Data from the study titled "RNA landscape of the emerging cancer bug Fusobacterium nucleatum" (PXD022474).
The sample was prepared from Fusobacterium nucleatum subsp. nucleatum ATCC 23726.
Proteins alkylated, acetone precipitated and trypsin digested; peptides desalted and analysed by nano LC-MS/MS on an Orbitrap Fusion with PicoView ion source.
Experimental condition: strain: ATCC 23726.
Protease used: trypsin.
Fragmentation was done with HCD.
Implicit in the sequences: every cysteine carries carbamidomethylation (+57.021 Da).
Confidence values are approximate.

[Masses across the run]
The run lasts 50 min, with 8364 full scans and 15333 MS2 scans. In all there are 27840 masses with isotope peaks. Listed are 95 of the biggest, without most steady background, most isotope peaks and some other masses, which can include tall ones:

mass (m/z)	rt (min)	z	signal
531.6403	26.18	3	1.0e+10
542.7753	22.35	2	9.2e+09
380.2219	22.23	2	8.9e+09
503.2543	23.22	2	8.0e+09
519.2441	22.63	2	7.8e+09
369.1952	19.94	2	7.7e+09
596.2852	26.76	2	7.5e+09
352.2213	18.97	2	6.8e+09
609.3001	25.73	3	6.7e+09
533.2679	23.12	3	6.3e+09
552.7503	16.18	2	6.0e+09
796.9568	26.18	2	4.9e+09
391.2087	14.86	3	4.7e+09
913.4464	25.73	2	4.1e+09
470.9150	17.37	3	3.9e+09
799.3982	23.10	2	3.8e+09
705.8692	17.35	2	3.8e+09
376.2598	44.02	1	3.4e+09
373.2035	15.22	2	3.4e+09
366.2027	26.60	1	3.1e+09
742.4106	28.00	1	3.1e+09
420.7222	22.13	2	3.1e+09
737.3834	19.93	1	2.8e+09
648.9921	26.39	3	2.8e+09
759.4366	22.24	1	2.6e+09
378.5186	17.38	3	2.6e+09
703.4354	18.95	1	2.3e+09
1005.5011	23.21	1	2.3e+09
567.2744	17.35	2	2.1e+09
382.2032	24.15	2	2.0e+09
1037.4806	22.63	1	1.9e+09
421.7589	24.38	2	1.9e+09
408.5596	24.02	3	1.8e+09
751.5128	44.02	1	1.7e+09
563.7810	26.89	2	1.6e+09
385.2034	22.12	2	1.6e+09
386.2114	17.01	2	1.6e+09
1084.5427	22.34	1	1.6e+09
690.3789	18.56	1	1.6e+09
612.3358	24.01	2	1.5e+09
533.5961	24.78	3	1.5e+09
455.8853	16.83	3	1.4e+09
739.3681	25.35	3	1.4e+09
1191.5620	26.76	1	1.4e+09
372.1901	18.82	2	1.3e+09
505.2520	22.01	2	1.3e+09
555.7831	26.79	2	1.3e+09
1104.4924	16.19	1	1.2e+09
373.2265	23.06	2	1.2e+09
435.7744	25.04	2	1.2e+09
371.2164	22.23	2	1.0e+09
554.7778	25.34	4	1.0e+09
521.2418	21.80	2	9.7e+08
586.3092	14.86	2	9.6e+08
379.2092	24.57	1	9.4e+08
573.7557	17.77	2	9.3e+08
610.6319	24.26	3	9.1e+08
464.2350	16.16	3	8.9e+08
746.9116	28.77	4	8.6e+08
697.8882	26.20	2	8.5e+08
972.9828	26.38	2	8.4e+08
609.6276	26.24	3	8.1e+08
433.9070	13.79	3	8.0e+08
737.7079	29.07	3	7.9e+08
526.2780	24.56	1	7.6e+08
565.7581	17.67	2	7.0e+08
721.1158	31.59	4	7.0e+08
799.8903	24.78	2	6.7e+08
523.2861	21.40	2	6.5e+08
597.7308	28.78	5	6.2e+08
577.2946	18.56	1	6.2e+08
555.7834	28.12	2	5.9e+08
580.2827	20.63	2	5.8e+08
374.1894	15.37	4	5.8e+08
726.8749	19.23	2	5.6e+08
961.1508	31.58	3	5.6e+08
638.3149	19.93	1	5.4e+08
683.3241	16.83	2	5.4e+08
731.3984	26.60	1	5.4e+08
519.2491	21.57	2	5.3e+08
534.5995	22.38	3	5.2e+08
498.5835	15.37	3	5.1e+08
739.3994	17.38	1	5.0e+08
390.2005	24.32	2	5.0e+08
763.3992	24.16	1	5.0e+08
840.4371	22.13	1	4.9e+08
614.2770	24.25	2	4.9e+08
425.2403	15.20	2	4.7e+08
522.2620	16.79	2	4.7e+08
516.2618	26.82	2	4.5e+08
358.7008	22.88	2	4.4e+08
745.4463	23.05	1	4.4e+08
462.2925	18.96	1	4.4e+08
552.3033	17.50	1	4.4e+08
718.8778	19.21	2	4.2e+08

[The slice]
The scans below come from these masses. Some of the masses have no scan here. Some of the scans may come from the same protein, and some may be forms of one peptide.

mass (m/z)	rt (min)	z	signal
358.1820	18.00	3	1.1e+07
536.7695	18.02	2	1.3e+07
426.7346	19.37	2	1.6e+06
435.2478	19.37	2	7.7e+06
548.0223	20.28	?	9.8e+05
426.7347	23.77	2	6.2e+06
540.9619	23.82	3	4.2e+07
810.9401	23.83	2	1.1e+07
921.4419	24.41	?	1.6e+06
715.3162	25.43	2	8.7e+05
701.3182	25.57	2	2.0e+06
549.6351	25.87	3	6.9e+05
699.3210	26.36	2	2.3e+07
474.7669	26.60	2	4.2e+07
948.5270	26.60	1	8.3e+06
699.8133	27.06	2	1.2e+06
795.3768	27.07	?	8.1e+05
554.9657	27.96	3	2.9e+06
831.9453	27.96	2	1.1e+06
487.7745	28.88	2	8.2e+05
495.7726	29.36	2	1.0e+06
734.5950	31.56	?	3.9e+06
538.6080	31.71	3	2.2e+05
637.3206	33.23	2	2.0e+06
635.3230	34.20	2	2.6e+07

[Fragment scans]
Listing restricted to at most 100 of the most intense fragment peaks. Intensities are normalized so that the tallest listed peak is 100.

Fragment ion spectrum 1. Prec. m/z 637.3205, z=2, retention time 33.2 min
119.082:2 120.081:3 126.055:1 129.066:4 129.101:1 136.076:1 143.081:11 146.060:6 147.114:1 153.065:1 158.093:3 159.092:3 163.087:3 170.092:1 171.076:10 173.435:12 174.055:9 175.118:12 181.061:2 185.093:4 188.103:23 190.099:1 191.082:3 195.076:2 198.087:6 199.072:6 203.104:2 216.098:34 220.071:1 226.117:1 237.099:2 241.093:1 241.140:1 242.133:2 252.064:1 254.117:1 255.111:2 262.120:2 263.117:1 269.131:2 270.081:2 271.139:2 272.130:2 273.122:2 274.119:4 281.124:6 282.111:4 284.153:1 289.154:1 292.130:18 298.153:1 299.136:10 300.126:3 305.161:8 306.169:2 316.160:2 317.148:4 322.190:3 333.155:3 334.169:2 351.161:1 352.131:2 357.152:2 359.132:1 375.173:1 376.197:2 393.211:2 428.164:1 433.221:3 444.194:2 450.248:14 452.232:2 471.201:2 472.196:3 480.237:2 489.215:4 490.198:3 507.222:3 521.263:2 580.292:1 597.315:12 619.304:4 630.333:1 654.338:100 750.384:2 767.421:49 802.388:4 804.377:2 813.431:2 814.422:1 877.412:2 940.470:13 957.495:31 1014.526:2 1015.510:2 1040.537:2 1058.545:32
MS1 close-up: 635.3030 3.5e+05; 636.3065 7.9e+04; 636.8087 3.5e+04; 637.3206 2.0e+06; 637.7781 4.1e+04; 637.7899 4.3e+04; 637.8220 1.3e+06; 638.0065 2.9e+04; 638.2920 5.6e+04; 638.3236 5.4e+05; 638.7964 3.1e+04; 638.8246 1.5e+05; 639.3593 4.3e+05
Peptide candidates:
* NTTW[Trp->Kynurenin]IGFGAFR, strong
Peaks accounted for:
120.08  F immonium
129.07  int. GA
158.09  y_1-NH3
159.09  W immonium
175.12  y_1
185.09  int. TT-H2O
188.10  a_2
198.09  b_2-H2O
199.07  b_2-NH3
203.10  int. TT
216.10  b_2
262.12  int. GFG
274.12  int. TW[Trp->Kynurenin]-H2O
289.15  a_3
292.13  int. TW[Trp->Kynurenin]
299.14  b_3-H2O
305.16  y_2-NH3
317.15  b_3
322.19  y_2
333.16  int. GFGA
376.20  y_3-NH3
433.22  y_4-NH3
450.25  y_4
489.22  b_4-H2O
490.20  b_4-NH3
507.22  b_4
521.26  y_9-NH3^2
597.32  y_5
654.34  y_6
767.42  y_7
940.47  y_8-NH3
957.50  y_8
1040.54  y_9-H2O
1058.55  y_9

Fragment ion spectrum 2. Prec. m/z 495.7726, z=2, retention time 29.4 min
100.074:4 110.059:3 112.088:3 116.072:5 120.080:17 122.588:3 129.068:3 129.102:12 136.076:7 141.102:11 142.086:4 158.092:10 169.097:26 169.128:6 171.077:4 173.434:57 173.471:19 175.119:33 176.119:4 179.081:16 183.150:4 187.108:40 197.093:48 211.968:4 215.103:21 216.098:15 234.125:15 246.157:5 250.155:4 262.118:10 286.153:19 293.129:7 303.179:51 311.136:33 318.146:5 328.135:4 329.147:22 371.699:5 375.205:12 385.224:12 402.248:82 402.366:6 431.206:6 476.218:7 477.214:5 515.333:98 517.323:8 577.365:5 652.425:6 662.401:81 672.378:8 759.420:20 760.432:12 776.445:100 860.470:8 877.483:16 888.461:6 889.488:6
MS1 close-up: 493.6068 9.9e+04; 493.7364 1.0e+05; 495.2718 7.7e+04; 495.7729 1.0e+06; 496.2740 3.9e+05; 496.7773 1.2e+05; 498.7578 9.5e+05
Peptide candidates:
* [Acetyl]-ATNFLVGAR, strong
Peaks accounted for:
112.09  R-NH3 immonium
120.08  F immonium
129.07  int. GA
158.09  y_1-NH3
175.12  y_1
187.11  a_2
197.09  b_2-H2O
215.10  b_2
216.10  int. TN
234.13  int. NF-CO
246.16  y_2
262.12  int. NF
286.15  y_3-NH3
303.18  y_3
311.14  b_3-H2O
329.15  b_3
375.21  int. NFL
385.22  y_4-NH3
402.25  y_4
476.22  b_4
515.33  y_5
662.40  y_6
759.42  y_7-NH3
776.45  y_7
860.47  y_8-NH3

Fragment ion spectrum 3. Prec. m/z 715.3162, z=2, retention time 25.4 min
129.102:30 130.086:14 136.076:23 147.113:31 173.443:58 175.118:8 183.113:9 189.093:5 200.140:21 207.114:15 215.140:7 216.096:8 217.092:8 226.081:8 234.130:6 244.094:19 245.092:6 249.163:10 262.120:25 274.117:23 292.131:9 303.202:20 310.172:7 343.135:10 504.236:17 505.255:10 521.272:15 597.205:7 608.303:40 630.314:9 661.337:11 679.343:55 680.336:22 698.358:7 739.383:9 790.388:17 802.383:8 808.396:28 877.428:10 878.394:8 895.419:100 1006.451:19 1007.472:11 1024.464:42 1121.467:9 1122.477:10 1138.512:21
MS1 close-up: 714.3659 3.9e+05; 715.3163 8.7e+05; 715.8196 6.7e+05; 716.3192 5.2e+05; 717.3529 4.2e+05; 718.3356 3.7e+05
Peptide candidates:
* GSFNESEASW[Dioxidation]GVK, strong
Peaks accounted for:
129.10  y_1-H2O
130.09  y_1-NH3
147.11  y_1
226.08  int. NE-H2O
244.09  int. NE
262.12  int. FN
274.12  b_3-H2O
292.13  b_3
303.20  y_3
504.24  y_4-NH3
521.27  y_4
608.30  y_5
661.34  y_6-H2O
679.34  y_6
790.39  y_7-H2O
808.40  y_7
878.39  y_8-NH3
895.42  y_8
1006.45  y_9-H2O
1024.46  y_9
1121.47  y_10-NH3
1122.48  y_10-NH3 13C
1138.51  y_10

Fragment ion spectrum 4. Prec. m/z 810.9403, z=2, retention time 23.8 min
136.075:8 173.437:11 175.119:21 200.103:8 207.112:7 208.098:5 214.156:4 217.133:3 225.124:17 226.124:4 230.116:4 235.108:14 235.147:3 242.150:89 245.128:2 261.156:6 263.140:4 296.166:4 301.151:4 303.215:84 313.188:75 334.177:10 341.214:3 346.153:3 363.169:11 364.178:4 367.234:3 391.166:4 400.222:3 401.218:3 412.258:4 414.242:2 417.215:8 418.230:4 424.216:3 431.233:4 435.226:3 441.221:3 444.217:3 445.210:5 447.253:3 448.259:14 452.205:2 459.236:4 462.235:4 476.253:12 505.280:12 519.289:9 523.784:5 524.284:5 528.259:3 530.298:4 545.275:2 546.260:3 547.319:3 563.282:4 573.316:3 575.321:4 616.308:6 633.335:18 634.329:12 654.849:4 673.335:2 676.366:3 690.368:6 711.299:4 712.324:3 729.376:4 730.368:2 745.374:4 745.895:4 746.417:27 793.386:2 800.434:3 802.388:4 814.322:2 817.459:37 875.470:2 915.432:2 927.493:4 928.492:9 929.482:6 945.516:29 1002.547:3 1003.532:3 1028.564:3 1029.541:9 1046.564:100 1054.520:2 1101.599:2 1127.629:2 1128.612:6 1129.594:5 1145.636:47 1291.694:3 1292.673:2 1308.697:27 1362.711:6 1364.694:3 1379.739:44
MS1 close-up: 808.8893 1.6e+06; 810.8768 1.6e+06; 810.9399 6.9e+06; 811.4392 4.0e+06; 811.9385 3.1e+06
Peptide candidates:
* LQAYVTQAINTDKR, very strong
Peaks accounted for:
136.08  Y immonium
175.12  y_1
200.10  int. QA
207.11  int. AY-CO
214.16  a_2
225.12  b_2-NH3
230.12  int. TQ
235.11  int. AY
235.15  int. YV-CO
242.15  b_2
263.14  int. YV
296.17  b_3-NH3
301.15  int. TQA
303.22  y_2
313.19  b_3
334.18  int. AYV
363.17  int. QAY
400.22  int. VTQA
401.22  y_3-NH3
435.23  int. AYVT
448.26  a_4
462.24  int. QAYV
476.25  b_4
519.29  y_4
523.78  y_9^2
524.28  y_9^2 13C
573.32  y_10^2
575.32  b_5
616.31  y_5-NH3
633.34  y_5
654.85  y_11^2
676.37  b_6
690.37  y_12^2
745.90  y_13-NH3^2
746.42  y_6
800.43  y_7-NH3
817.46  y_7
875.47  b_8
927.49  y_8-H2O
928.49  y_8-NH3
945.52  y_8
1028.56  y_9-H2O
1029.54  y_9-NH3
1046.56  y_9
1127.63  y_10-H2O
1128.61  y_10-NH3
1145.64  y_10
1308.70  y_11
1362.71  y_12-NH3
1379.74  y_12

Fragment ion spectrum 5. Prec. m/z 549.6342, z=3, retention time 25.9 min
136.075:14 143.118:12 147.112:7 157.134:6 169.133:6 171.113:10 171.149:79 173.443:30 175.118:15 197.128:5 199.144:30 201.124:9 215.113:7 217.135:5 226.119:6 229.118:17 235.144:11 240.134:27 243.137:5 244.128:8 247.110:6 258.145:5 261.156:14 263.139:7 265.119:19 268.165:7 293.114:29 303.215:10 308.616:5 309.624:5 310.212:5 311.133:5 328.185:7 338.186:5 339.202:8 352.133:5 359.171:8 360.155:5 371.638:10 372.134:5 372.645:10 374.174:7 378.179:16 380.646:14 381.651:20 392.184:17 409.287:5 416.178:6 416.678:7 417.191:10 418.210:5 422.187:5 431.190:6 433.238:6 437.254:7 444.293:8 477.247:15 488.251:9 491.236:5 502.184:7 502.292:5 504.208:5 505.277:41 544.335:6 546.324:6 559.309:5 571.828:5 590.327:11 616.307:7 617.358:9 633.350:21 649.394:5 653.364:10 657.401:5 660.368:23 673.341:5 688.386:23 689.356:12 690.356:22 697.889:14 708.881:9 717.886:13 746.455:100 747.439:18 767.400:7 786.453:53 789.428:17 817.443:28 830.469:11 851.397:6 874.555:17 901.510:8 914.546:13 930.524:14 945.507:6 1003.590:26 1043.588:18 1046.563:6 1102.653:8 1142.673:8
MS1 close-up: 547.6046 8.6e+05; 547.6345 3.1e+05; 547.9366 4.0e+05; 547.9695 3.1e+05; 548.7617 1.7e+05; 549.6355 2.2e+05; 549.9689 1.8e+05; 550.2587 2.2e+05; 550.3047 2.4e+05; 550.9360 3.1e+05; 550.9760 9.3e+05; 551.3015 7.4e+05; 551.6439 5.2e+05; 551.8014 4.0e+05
Peptide candidates:
* [Delta:H(2)C(2)]-LQAYVTQAINTDKR, very weak
Peaks accounted for:
136.08  Y immonium
175.12  y_1
268.17  b_2
303.22  y_2
339.20  b_3
616.31  y_5-NH3
690.36  y_12^2
817.44  y_7
945.51  y_8
1046.56  y_9

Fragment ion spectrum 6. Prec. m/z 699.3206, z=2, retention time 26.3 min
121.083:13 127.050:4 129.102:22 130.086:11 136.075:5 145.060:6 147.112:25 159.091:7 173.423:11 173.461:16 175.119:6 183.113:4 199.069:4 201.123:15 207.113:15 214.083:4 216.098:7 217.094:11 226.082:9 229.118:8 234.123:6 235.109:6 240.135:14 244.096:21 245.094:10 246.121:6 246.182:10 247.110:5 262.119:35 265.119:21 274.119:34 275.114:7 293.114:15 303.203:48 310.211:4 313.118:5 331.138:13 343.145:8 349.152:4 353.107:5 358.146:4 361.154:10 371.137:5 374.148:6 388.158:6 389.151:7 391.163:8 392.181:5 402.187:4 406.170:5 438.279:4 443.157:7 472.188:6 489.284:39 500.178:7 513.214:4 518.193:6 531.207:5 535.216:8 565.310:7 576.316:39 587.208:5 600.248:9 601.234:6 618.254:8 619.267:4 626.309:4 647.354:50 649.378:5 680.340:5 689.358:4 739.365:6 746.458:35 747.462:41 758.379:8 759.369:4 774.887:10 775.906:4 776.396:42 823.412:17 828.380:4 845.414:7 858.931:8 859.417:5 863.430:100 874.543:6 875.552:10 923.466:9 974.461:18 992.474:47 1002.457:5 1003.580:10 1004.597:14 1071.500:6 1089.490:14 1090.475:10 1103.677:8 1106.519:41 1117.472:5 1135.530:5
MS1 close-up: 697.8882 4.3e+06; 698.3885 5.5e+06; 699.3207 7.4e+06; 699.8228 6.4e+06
Against scan 3, the neutral mass is about 31.99 Da lighter. The peaks in common include scan 3's y_1 and y_3. Moved by the same mass: that scan's y_4 to 489.28, y_5 to 576.32, y_6 to 647.35, y_7 to 776.40, y_8 to 863.43.
Peptide candidates:
* GSFNESEASWGVK, very strong
Peaks accounted for:
127.05  b_2-H2O
129.10  y_1-H2O
130.09  y_1-NH3
145.06  b_2
147.11  y_1
159.09  W immonium
207.11  int. SF-CO
234.12  int. FN-CO
235.11  int. SF
246.18  y_2
262.12  int. FN
274.12  b_3-H2O
303.20  y_3
349.15  int. SFN
388.16  b_4-H2O
389.15  b_4-NH3
391.16  int. FNE
406.17  b_4
489.28  y_4
518.19  b_5-NH3
535.22  b_5
576.32  y_5
647.35  y_6
758.38  y_7-H2O
759.37  y_7-NH3
776.40  y_7
845.41  y_8-H2O
863.43  y_8
974.46  y_9-H2O
992.47  y_9
1089.49  y_10-NH3
1106.52  y_10

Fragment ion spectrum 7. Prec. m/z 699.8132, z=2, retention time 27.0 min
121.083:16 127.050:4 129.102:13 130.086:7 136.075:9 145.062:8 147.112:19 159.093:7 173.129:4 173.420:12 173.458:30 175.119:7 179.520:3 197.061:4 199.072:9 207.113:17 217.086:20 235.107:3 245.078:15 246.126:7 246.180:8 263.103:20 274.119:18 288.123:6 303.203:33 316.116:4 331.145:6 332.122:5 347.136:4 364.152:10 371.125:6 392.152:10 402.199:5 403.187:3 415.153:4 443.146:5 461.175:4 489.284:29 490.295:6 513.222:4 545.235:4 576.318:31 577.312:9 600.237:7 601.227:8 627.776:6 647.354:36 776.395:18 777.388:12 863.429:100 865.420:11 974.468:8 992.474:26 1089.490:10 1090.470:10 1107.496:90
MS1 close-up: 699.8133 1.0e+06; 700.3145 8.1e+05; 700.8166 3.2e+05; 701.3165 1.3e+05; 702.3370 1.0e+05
Peptide candidates:
* GSFDESEASWGVK, very strong
Peaks accounted for:
127.05  b_2-H2O
129.10  y_1-H2O
130.09  y_1-NH3
145.06  b_2
147.11  y_1
159.09  W immonium
207.11  int. SF-CO
235.11  int. SF
245.08  int. DE
246.18  y_2
263.10  int. FD
274.12  b_3-H2O
303.20  y_3
489.28  y_4
576.32  y_5
647.35  y_6
776.40  y_7
863.43  y_8
974.47  y_9-H2O
992.47  y_9
1089.49  y_10-H2O
1090.47  y_10-NH3
1107.50  y_10

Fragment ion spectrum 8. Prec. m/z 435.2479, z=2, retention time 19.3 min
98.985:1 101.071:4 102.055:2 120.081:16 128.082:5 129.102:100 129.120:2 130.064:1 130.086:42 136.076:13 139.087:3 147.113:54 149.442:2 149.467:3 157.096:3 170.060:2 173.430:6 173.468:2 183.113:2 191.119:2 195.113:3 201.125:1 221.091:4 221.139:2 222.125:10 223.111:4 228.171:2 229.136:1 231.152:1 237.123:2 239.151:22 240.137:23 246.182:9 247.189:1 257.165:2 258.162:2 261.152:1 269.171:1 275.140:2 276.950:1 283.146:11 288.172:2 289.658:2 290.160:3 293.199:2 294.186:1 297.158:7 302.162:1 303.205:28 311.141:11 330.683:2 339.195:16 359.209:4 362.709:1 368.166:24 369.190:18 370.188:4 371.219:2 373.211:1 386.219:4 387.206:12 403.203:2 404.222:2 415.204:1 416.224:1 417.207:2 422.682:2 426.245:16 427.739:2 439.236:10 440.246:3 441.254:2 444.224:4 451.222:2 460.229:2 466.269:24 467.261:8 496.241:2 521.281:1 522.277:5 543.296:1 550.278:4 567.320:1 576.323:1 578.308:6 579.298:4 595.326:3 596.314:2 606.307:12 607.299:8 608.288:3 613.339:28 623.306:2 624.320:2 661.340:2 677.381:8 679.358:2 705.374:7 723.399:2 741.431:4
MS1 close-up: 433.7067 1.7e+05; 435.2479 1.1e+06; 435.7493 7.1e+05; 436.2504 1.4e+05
Peptide candidates:
* QKFYGVK, very strong
Peaks accounted for:
101.07  a_1
120.08  F immonium
129.10  y_1-H2O
130.09  y_1-NH3
136.08  Y immonium
147.11  y_1
157.10  int. GV
221.09  int. YG
228.17  y_2-H2O
239.15  b_2-H2O
240.14  b_2-NH3
246.18  y_2
257.17  b_2
275.14  b_4-H2O^2
283.15  int. FY-CO
303.21  y_3
311.14  int. FY
362.71  y_6-NH3^2
368.17  int. FYG
371.22  y_6^2
386.22  b_3-H2O
387.21  b_3-NH3
404.22  b_3
426.25  p-H2O^2
439.24  int. KFY
466.27  y_4
550.28  b_4-NH3
596.31  y_5-NH3
606.31  b_5-H2O
607.30  b_5-NH3
613.34  y_5
624.32  b_5
705.37  b_6-H2O
723.40  b_6
741.43  y_6

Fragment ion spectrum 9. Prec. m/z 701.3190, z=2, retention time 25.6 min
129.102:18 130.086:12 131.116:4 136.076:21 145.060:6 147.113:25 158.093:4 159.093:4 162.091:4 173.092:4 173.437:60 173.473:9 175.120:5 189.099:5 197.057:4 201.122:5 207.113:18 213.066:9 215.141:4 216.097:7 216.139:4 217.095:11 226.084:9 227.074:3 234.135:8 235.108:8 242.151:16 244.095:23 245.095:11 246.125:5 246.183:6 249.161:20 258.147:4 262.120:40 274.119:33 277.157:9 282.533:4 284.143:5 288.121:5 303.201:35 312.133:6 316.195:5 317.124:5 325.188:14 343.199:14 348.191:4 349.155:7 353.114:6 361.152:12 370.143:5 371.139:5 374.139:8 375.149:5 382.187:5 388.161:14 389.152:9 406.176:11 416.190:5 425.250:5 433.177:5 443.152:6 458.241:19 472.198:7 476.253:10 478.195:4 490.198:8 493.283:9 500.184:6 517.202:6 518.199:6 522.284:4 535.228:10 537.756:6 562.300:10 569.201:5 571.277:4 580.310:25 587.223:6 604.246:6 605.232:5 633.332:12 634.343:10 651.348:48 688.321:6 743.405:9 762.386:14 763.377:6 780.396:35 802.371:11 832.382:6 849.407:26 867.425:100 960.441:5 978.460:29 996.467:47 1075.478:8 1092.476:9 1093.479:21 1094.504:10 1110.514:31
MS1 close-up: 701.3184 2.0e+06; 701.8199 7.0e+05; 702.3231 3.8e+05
Relative to scan 6, this peptide measures about 4.00 Da heavier. The peaks in common include scan 6's b_2, b_4, y_1, y_2 and y_3. Shifted by that mass: that scan's y_4 to 493.28, y_5 to 580.31, y_6 to 651.35, y_7 to 780.40, y_8 to 867.43.
Peptide candidates:
* GSFNESEASW[Trp->Kynurenin]GVK, strong
Peaks accounted for:
129.10  y_1-H2O
130.09  y_1-NH3
145.06  b_2
147.11  y_1
159.09  W immonium
207.11  int. SF-CO
216.10  int. NE-CO
226.08  int. NE-H2O
235.11  int. SF
244.10  int. NE
246.18  y_2
262.12  int. FN
274.12  b_3-H2O
288.12  int. SEA
303.20  y_3
349.16  int. SFN
382.19  y_7-NH3^2
388.16  b_4-H2O
389.15  b_4-NH3
406.18  b_4
476.25  y_4-NH3
478.20  int. SFNE
493.28  y_4
517.20  b_5-H2O
562.30  y_5-H2O
580.31  y_5
604.25  b_6-H2O
605.23  b_6-NH3
633.33  y_6-H2O
651.35  y_6
762.39  y_7-H2O
763.38  y_7-NH3
780.40  y_7
849.41  y_8-H2O
867.43  y_8
978.46  y_9-H2O
996.47  y_9
1092.48  y_10-H2O
1093.48  y_10-NH3
1110.51  y_10

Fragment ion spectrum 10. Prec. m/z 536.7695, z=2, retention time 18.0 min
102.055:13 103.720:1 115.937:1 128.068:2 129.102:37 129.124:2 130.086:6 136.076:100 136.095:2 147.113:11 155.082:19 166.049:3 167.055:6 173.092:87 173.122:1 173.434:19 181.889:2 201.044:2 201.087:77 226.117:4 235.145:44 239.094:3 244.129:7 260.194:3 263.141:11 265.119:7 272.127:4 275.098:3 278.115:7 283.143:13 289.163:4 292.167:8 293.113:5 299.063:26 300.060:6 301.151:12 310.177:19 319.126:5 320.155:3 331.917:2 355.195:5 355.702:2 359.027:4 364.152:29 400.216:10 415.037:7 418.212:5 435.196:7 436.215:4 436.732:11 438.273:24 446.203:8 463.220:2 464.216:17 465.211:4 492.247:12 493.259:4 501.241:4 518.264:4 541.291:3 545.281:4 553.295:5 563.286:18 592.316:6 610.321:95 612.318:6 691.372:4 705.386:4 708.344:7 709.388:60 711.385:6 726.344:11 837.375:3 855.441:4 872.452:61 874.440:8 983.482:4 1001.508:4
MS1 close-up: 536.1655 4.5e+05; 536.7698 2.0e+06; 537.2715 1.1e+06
Peptide candidates:
* AEYVGDKYK, very strong
Peaks accounted for:
102.06  E immonium
129.10  y_1-H2O
130.09  y_1-NH3
136.08  Y immonium
147.11  y_1
173.09  a_2
201.09  b_2
235.15  int. YV-CO
244.13  int. DK
263.14  int. YV
265.12  int. EY-CO
272.13  int. VGD
292.17  y_2-H2O
293.11  int. EY
301.15  int. GDK
310.18  y_2
355.20  y_6^2
364.15  b_3
436.73  y_7^2
438.27  y_3
463.22  b_4
464.22  int. GDKY
492.25  y_8-H2O^2
553.30  y_4
592.32  y_5-H2O
610.32  y_5
691.37  y_6-H2O
709.39  y_6
855.44  y_7-NH3
872.45  y_7
983.48  y_8-H2O
1001.51  y_8

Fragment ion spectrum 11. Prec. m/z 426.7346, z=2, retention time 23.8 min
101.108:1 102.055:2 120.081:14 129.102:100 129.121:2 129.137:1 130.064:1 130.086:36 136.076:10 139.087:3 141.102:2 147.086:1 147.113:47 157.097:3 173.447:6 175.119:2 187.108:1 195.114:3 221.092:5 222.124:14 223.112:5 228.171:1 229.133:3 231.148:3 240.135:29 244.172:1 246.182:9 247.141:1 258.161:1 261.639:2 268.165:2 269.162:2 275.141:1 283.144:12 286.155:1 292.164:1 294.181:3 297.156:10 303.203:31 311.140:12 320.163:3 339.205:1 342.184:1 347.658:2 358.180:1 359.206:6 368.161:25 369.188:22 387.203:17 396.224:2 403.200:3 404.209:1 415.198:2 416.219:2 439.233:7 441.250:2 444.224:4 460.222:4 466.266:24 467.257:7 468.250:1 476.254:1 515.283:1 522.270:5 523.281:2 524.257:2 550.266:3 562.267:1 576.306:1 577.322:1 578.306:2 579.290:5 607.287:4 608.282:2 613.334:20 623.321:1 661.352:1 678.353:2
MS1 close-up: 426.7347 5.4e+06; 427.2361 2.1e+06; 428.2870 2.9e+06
Against scan 8, this peptide measures about 17.03 Da lighter. Recurring here: scan 8's y_1, y_2, y_3, y_4 and y_5. Shifted by that mass: scan 8's b_2 to 240.14, b_3 to 387.20, b_5 to 607.29.
Peptide candidates:
* [Gln->pyro-Glu]-QKFYGVK, very strong
Peaks accounted for:
101.11  K immonium
120.08  F immonium
129.10  y_1-H2O
130.09  y_1-NH3
136.08  Y immonium
147.11  y_1
157.10  int. GV
221.09  int. YG
222.12  b_2-H2O
228.17  y_2-H2O
240.14  b_2
246.18  y_2
283.14  int. FY-CO
303.20  y_3
311.14  int. FY
320.16  int. YGV
359.21  a_3
368.16  int. FYG
369.19  b_3-H2O
387.20  b_3
439.23  int. KFY
466.27  y_4
522.27  a_4
550.27  b_4
579.29  a_5
607.29  b_5
613.33  y_5

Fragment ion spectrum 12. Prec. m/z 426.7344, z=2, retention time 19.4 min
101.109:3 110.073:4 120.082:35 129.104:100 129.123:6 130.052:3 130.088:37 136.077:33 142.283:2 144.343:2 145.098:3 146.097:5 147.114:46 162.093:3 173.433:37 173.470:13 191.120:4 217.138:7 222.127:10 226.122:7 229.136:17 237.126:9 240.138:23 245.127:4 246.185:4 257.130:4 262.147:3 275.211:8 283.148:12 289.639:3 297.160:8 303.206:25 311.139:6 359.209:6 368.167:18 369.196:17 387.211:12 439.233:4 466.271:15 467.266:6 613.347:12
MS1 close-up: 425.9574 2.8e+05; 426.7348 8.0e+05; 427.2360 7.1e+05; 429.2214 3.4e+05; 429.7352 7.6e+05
The same precursor as scan 11, but 4 min earlier. Shared peaks include that scan's b_2, b_3, y_1, y_2, y_3, y_4 and y_5.
Peptide candidates:
* [Gln->pyro-Glu]-QKFYGVK, very strong
Peaks accounted for:
101.11  K immonium
120.08  F immonium
129.10  y_1-H2O
130.09  y_1-NH3
136.08  Y immonium
147.11  y_1
222.13  b_2-H2O
240.14  b_2
246.19  y_2
303.21  y_3
359.21  a_3
368.17  int. FYG
369.20  b_3-H2O
387.21  b_3
466.27  y_4
613.35  y_5

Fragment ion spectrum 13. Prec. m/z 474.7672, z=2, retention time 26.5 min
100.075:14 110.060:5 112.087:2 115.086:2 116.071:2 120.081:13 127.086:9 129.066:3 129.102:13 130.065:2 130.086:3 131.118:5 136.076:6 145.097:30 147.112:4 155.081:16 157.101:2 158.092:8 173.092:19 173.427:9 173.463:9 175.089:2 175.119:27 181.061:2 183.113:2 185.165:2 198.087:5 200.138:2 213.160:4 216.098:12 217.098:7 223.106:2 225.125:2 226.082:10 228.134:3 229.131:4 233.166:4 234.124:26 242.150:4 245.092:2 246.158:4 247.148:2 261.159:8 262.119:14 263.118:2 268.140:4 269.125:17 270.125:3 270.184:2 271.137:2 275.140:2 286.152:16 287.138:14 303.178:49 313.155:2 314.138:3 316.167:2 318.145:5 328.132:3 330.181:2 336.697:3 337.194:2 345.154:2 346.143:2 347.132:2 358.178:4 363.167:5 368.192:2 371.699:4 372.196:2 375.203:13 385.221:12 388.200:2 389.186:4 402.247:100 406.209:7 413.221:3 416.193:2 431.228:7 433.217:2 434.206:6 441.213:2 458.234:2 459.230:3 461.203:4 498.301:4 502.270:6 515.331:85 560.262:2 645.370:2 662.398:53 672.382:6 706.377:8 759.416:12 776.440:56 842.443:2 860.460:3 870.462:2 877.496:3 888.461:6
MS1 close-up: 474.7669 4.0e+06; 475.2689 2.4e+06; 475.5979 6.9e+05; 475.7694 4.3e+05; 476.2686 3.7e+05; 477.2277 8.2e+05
Against scan 2, this peptide measures about 42.01 Da lighter. Shared peaks include that scan's y_1, y_2, y_3, y_4, y_5, y_6 and y_7. Moved by the same mass: scan 2's b_2 to 173.09, b_3 to 287.14, b_4 to 434.21.
Peptide candidates:
* ATNFLVGAR, very strong
Peaks accounted for:
112.09  R-NH3 immonium
120.08  F immonium
129.07  int. GA
145.10  a_2
155.08  b_2-H2O
158.09  y_1-NH3
173.09  b_2
175.12  y_1
185.17  int. LV-CO
198.09  int. TN-H2O
213.16  int. LV
216.10  int. TN
228.13  int. VGA
229.13  y_2-NH3
233.17  int. FL-CO
234.12  int. NF-CO
246.16  y_2
261.16  int. FL
262.12  int. NF
269.13  b_3-H2O
270.18  int. LVG
286.15  y_3-NH3
287.14  b_3
303.18  y_3
345.15  int. TNF-H2O
363.17  int. TNF
375.20  int. NFL
385.22  y_4-NH3
402.25  y_4
406.21  a_4
416.19  b_4-H2O
434.21  b_4
498.30  y_5-NH3
515.33  y_5
645.37  y_6-NH3
662.40  y_6
759.42  y_7-NH3
776.44  y_7
860.46  y_8-NH3
877.50  y_8

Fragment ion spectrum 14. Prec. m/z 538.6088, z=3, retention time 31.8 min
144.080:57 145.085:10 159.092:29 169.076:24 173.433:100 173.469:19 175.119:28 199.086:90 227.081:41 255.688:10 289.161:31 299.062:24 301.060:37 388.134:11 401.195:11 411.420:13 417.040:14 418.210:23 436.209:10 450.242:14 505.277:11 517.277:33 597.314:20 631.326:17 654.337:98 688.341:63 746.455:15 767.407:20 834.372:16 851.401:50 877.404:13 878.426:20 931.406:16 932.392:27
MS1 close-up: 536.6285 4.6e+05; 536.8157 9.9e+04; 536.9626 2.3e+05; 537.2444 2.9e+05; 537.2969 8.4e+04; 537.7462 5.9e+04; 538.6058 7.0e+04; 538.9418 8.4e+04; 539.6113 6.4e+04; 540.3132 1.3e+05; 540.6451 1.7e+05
Compared with scan 1, the neutral mass is about 340.18 Da heavier. Shared peaks include that scan's y_1, y_4, y_5, y_6 and y_7.
Peptide candidates:
* QSKN[Deamidated]TTWIGFGAFR, moderate
* Q[Deamidated]SKNTTWIGFGAFR, very weak
Fragments explained for the leading candidate:
159.09  W immonium
175.12  y_1
450.24  y_4
597.31  y_5
654.34  y_6
767.41  y_7

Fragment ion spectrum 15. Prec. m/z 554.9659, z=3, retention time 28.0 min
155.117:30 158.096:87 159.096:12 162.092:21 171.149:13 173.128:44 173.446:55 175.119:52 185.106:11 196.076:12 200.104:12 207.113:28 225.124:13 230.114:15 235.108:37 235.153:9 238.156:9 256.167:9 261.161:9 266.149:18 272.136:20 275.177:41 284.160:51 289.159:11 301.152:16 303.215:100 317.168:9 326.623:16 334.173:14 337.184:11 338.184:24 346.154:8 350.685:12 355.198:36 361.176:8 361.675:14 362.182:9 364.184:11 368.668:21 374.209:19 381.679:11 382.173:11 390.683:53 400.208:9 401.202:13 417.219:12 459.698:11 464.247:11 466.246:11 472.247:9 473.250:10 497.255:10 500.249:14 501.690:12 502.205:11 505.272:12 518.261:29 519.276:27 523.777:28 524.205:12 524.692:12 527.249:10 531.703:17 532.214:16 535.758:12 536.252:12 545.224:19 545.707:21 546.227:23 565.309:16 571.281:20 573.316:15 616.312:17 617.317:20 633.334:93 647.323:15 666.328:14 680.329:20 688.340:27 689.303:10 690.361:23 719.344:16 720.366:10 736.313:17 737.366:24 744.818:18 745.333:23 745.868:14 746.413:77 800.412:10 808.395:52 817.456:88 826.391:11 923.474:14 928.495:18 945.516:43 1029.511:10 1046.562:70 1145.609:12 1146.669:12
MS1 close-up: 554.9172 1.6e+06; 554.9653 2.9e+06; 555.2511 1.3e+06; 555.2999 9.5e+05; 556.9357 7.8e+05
Compared with scan 4, this peptide measures about 42.01 Da heavier. Shared peaks include that scan's y_5, y_6, y_7, y_8, y_9, y_9^2, y_10^2 and y_12^2. Shifted by that mass: scan 4's b_2 to 284.16, b_3 to 355.20, b_4 to 518.26.
Peptide candidates:
* [Acetyl]-LQAYVTQAINTDKR, moderate
Peaks accounted for:
175.12  y_1
256.17  a_2
266.15  b_2-H2O
284.16  b_2
301.15  int. TQA
303.22  y_2
317.17  y_5^2
334.17  int. AYV
337.18  b_3-H2O
355.20  b_3
364.18  int. YVT
464.25  y_8-H2O^2
500.25  b_4-H2O
518.26  b_4
523.78  y_9^2
573.32  y_10^2
616.31  y_5-NH3
633.33  y_5
690.36  y_12^2
746.41  y_6
800.41  y_7-NH3
817.46  y_7
928.50  y_8-NH3
945.52  y_8
1046.56  y_9
1145.61  y_10

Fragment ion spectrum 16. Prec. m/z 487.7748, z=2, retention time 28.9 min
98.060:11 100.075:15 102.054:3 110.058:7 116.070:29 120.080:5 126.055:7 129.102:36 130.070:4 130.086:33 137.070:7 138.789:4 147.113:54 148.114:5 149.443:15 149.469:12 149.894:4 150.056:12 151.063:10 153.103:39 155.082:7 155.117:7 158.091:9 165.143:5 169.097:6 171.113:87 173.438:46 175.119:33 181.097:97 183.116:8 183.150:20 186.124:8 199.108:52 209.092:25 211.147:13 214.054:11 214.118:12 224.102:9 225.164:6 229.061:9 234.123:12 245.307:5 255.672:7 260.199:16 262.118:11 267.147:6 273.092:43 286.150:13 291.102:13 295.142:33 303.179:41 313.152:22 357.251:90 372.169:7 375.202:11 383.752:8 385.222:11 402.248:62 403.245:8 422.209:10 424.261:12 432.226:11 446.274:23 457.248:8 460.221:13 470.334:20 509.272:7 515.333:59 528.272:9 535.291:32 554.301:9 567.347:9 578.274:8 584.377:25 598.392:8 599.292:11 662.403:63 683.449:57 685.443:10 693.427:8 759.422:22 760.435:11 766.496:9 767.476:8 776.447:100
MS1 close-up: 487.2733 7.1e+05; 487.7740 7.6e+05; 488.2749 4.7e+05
Relative to scan 13, this peptide measures about 26.02 Da heavier. The peaks in common include that scan's y_1, y_3, y_4, y_5, y_6 and y_7. Shifted by that mass: that scan's b_2 to 199.11, b_3 to 313.15, b_4 to 460.22.
Peptide candidates:
* [Delta:H(2)C(2)]-ATNFLVGAR, strong
Peaks accounted for:
98.06  b_1
120.08  F immonium
158.09  y_1-NH3
171.11  a_2
175.12  y_1
181.10  b_2-H2O
199.11  b_2
234.12  int. NF-CO
262.12  int. NF
286.15  y_3-NH3
295.14  b_3-H2O
303.18  y_3
313.15  b_3
375.20  int. NFL
385.22  y_4-NH3
402.25  y_4
432.23  a_4
460.22  b_4
515.33  y_5
662.40  y_6
759.42  y_7-NH3
776.45  y_7

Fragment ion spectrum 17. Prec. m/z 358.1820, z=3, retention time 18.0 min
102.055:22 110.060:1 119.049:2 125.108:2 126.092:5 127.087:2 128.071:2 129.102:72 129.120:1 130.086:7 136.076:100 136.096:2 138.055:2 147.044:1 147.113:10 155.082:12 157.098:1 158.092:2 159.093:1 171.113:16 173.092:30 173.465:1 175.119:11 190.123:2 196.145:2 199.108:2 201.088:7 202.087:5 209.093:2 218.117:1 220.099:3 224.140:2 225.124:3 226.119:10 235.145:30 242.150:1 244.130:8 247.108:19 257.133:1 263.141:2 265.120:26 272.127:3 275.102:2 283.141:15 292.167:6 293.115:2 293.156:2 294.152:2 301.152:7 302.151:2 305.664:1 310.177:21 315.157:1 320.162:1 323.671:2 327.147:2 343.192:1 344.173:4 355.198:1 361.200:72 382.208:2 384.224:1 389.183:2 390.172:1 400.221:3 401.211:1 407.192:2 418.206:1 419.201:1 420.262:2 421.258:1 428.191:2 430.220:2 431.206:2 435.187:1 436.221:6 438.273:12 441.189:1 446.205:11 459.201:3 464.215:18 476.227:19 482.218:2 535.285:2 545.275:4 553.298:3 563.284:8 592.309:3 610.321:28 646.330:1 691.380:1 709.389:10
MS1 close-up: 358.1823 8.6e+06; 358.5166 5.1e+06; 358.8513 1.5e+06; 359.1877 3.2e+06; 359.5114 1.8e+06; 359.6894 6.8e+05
The same neutral mass as scan 10, at another charge and at about the same time. The peaks in common include scan 10's b_2, y_1, y_2, y_3, y_4, y_5, y_6 and y_6^2.
Peptide candidates:
* AEYVGDKYK, very strong
Peaks accounted for:
102.06  E immonium
129.10  y_1-H2O
130.09  y_1-NH3
136.08  Y immonium
147.11  y_1
173.09  a_2
201.09  b_2
272.13  int. VGD
292.17  y_2-H2O
301.15  int. GDK
305.66  y_5^2
310.18  y_2
320.16  int. YVG
355.20  y_6^2
400.22  int. VGDK
407.19  int. DKY
420.26  y_3-H2O
435.19  int. YVGD
438.27  y_3
464.22  int. GDKY
535.29  y_4-H2O
553.30  y_4
592.31  y_5-H2O
610.32  y_5
691.38  y_6-H2O
709.39  y_6

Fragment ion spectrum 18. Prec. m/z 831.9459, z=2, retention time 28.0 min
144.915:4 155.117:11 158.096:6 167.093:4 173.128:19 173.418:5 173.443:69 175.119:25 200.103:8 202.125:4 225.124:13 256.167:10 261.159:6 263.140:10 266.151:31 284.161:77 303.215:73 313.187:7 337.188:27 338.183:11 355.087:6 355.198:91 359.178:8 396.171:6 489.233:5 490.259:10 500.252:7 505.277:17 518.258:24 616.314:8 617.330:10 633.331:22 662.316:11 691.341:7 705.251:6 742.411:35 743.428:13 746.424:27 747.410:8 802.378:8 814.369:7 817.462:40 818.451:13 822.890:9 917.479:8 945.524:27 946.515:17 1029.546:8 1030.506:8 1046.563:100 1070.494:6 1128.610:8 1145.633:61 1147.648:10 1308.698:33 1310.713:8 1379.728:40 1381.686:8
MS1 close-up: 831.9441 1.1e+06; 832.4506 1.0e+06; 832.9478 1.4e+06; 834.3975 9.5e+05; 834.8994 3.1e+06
Against scan 4, this peptide measures about 42.01 Da heavier. Recurring here: scan 4's y_5, y_6, y_7, y_8, y_9, y_10, y_11 and y_12. Moved by the same mass: that scan's b_2 to 284.16, b_3 to 355.20, b_4 to 518.26, b_5 to 617.33, b_8 to 917.48.
Peptide candidates:
* [Acetyl]-LQAYVTQAINTDKR, moderate
Peaks accounted for:
175.12  y_1
200.10  int. QA
256.17  a_2
263.14  int. YV
266.15  b_2-H2O
284.16  b_2
303.22  y_2
313.19  int. QAI
337.19  b_3-H2O
355.20  b_3
500.25  b_4-H2O
518.26  b_4
616.31  y_5-NH3
617.33  b_5
633.33  y_5
746.42  y_6
817.46  y_7
917.48  b_8
945.52  y_8
1029.55  y_9-NH3
1046.56  y_9
1128.61  y_10-NH3
1145.63  y_10
1308.70  y_11
1379.73  y_12

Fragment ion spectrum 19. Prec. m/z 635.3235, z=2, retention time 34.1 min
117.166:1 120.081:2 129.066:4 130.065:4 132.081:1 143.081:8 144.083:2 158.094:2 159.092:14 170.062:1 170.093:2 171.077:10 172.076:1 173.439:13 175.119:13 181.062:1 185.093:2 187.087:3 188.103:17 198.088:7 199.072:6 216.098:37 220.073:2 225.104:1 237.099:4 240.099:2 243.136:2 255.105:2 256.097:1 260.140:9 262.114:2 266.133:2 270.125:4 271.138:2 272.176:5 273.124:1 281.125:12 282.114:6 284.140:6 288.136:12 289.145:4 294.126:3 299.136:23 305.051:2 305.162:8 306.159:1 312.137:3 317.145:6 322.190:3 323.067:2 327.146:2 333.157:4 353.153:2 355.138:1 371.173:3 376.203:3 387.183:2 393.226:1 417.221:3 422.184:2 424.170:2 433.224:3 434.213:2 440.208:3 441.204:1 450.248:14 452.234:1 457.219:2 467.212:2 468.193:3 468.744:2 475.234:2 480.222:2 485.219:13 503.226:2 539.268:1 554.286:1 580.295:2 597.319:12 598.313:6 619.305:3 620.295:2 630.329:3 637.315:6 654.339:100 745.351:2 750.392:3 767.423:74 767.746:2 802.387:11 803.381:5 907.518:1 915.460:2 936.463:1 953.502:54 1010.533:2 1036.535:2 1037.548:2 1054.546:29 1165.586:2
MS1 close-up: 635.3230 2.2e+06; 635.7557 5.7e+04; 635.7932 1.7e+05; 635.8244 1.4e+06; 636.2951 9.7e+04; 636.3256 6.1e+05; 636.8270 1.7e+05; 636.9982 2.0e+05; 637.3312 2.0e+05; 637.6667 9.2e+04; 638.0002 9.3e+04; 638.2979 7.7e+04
Compared with scan 1, this peptide measures about 3.99 Da lighter. The peaks in common include scan 1's b_2, b_3, y_1, y_2, y_4, y_5, y_6 and y_7. Shifted by that mass: that scan's b_4 to 503.23, y_8 to 953.50, y_9 to 1054.55.
Peptide candidates:
* NTTWIGFGAFR, very strong
Peaks accounted for:
120.08  F immonium
129.07  int. GA
158.09  y_1-NH3
159.09  W immonium
175.12  y_1
188.10  a_2
198.09  b_2-H2O
199.07  b_2-NH3
216.10  b_2
260.14  int. TW-CO
270.13  int. TW-H2O
288.14  int. TW
299.14  b_3-H2O
305.16  y_2-NH3
317.15  b_3
322.19  y_2
333.16  int. GFGA
376.20  y_3-NH3
393.23  y_3
433.22  y_4-NH3
450.25  y_4
468.74  y_8-NH3^2
475.23  a_4
485.22  b_4-H2O
503.23  b_4
580.30  y_5-NH3
597.32  y_5
637.32  y_6-NH3
654.34  y_6
750.39  y_7-NH3
767.42  y_7
802.39  b_7-H2O
803.38  b_7-NH3
953.50  y_8
1036.54  y_9-H2O
1054.55  y_9

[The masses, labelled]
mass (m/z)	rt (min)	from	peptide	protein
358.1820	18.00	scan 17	AEYVGDKYK	Serine protease (Q8R6D6)
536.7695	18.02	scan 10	AEYVGDKYK	Serine protease (Q8R6D6)
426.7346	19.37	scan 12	[Gln->pyro-Glu]-QKFYGVK	Serine protease (Q8R6D6)
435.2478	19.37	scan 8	QKFYGVK	Serine protease (Q8R6D6)
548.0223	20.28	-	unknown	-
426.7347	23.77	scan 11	[Gln->pyro-Glu]-QKFYGVK	Serine protease (Q8R6D6)
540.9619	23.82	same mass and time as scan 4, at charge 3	LQAYVTQAINTDKR	Serine protease (Q8R6D6)
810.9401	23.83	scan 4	LQAYVTQAINTDKR	Serine protease (Q8R6D6)
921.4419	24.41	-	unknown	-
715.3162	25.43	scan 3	GSFNESEASW[Dioxidation]GVK	Serine protease (Q8R6D6)
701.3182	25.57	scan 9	GSFNESEASW[Trp->Kynurenin]GVK	Serine protease (Q8R6D6)
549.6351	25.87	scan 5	[Delta:H(2)C(2)]-LQAYVTQAINTDKR (only a guess)	Serine protease (Q8R6D6), if the peptide is right
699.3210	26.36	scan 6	GSFNESEASWGVK	Serine protease (Q8R6D6)
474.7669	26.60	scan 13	ATNFLVGAR	Serine protease (Q8R6D6)
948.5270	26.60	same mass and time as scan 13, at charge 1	ATNFLVGAR	Serine protease (Q8R6D6)
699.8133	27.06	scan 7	GSFDESEASWGVK	Serine protease (Q8R6D6) (or a close relative)
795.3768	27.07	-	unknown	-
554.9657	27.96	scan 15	[Acetyl]-LQAYVTQAINTDKR (uncertain)	Serine protease (Q8R6D6), if the peptide is right
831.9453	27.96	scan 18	[Acetyl]-LQAYVTQAINTDKR (uncertain)	Serine protease (Q8R6D6), if the peptide is right
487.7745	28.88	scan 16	[Delta:H(2)C(2)]-ATNFLVGAR	Serine protease (Q8R6D6)
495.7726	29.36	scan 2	[Acetyl]-ATNFLVGAR	Serine protease (Q8R6D6)
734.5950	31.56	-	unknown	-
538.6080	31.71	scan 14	QSKN[Deamidated]TTWIGFGAFR (uncertain)	Serine protease (Q8R6D6)
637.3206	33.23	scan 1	NTTW[Trp->Kynurenin]IGFGAFR	Serine protease (Q8R6D6)
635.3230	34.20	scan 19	NTTWIGFGAFR	Serine protease (Q8R6D6)

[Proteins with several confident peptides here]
- Scans 1, 2, 3, 4, 6, 7, 8, 9, 10, 11, 12, 13, 14, 16, 17 and 19: 8 peptides of Serine protease (FN1950, Q8R6D6). These scans cover residues 810-822, 830-861 and 876-896 of its 930 residues. 1 of the peptides could also come from a close relative. Scans 5, 15 and 18 may belong here too.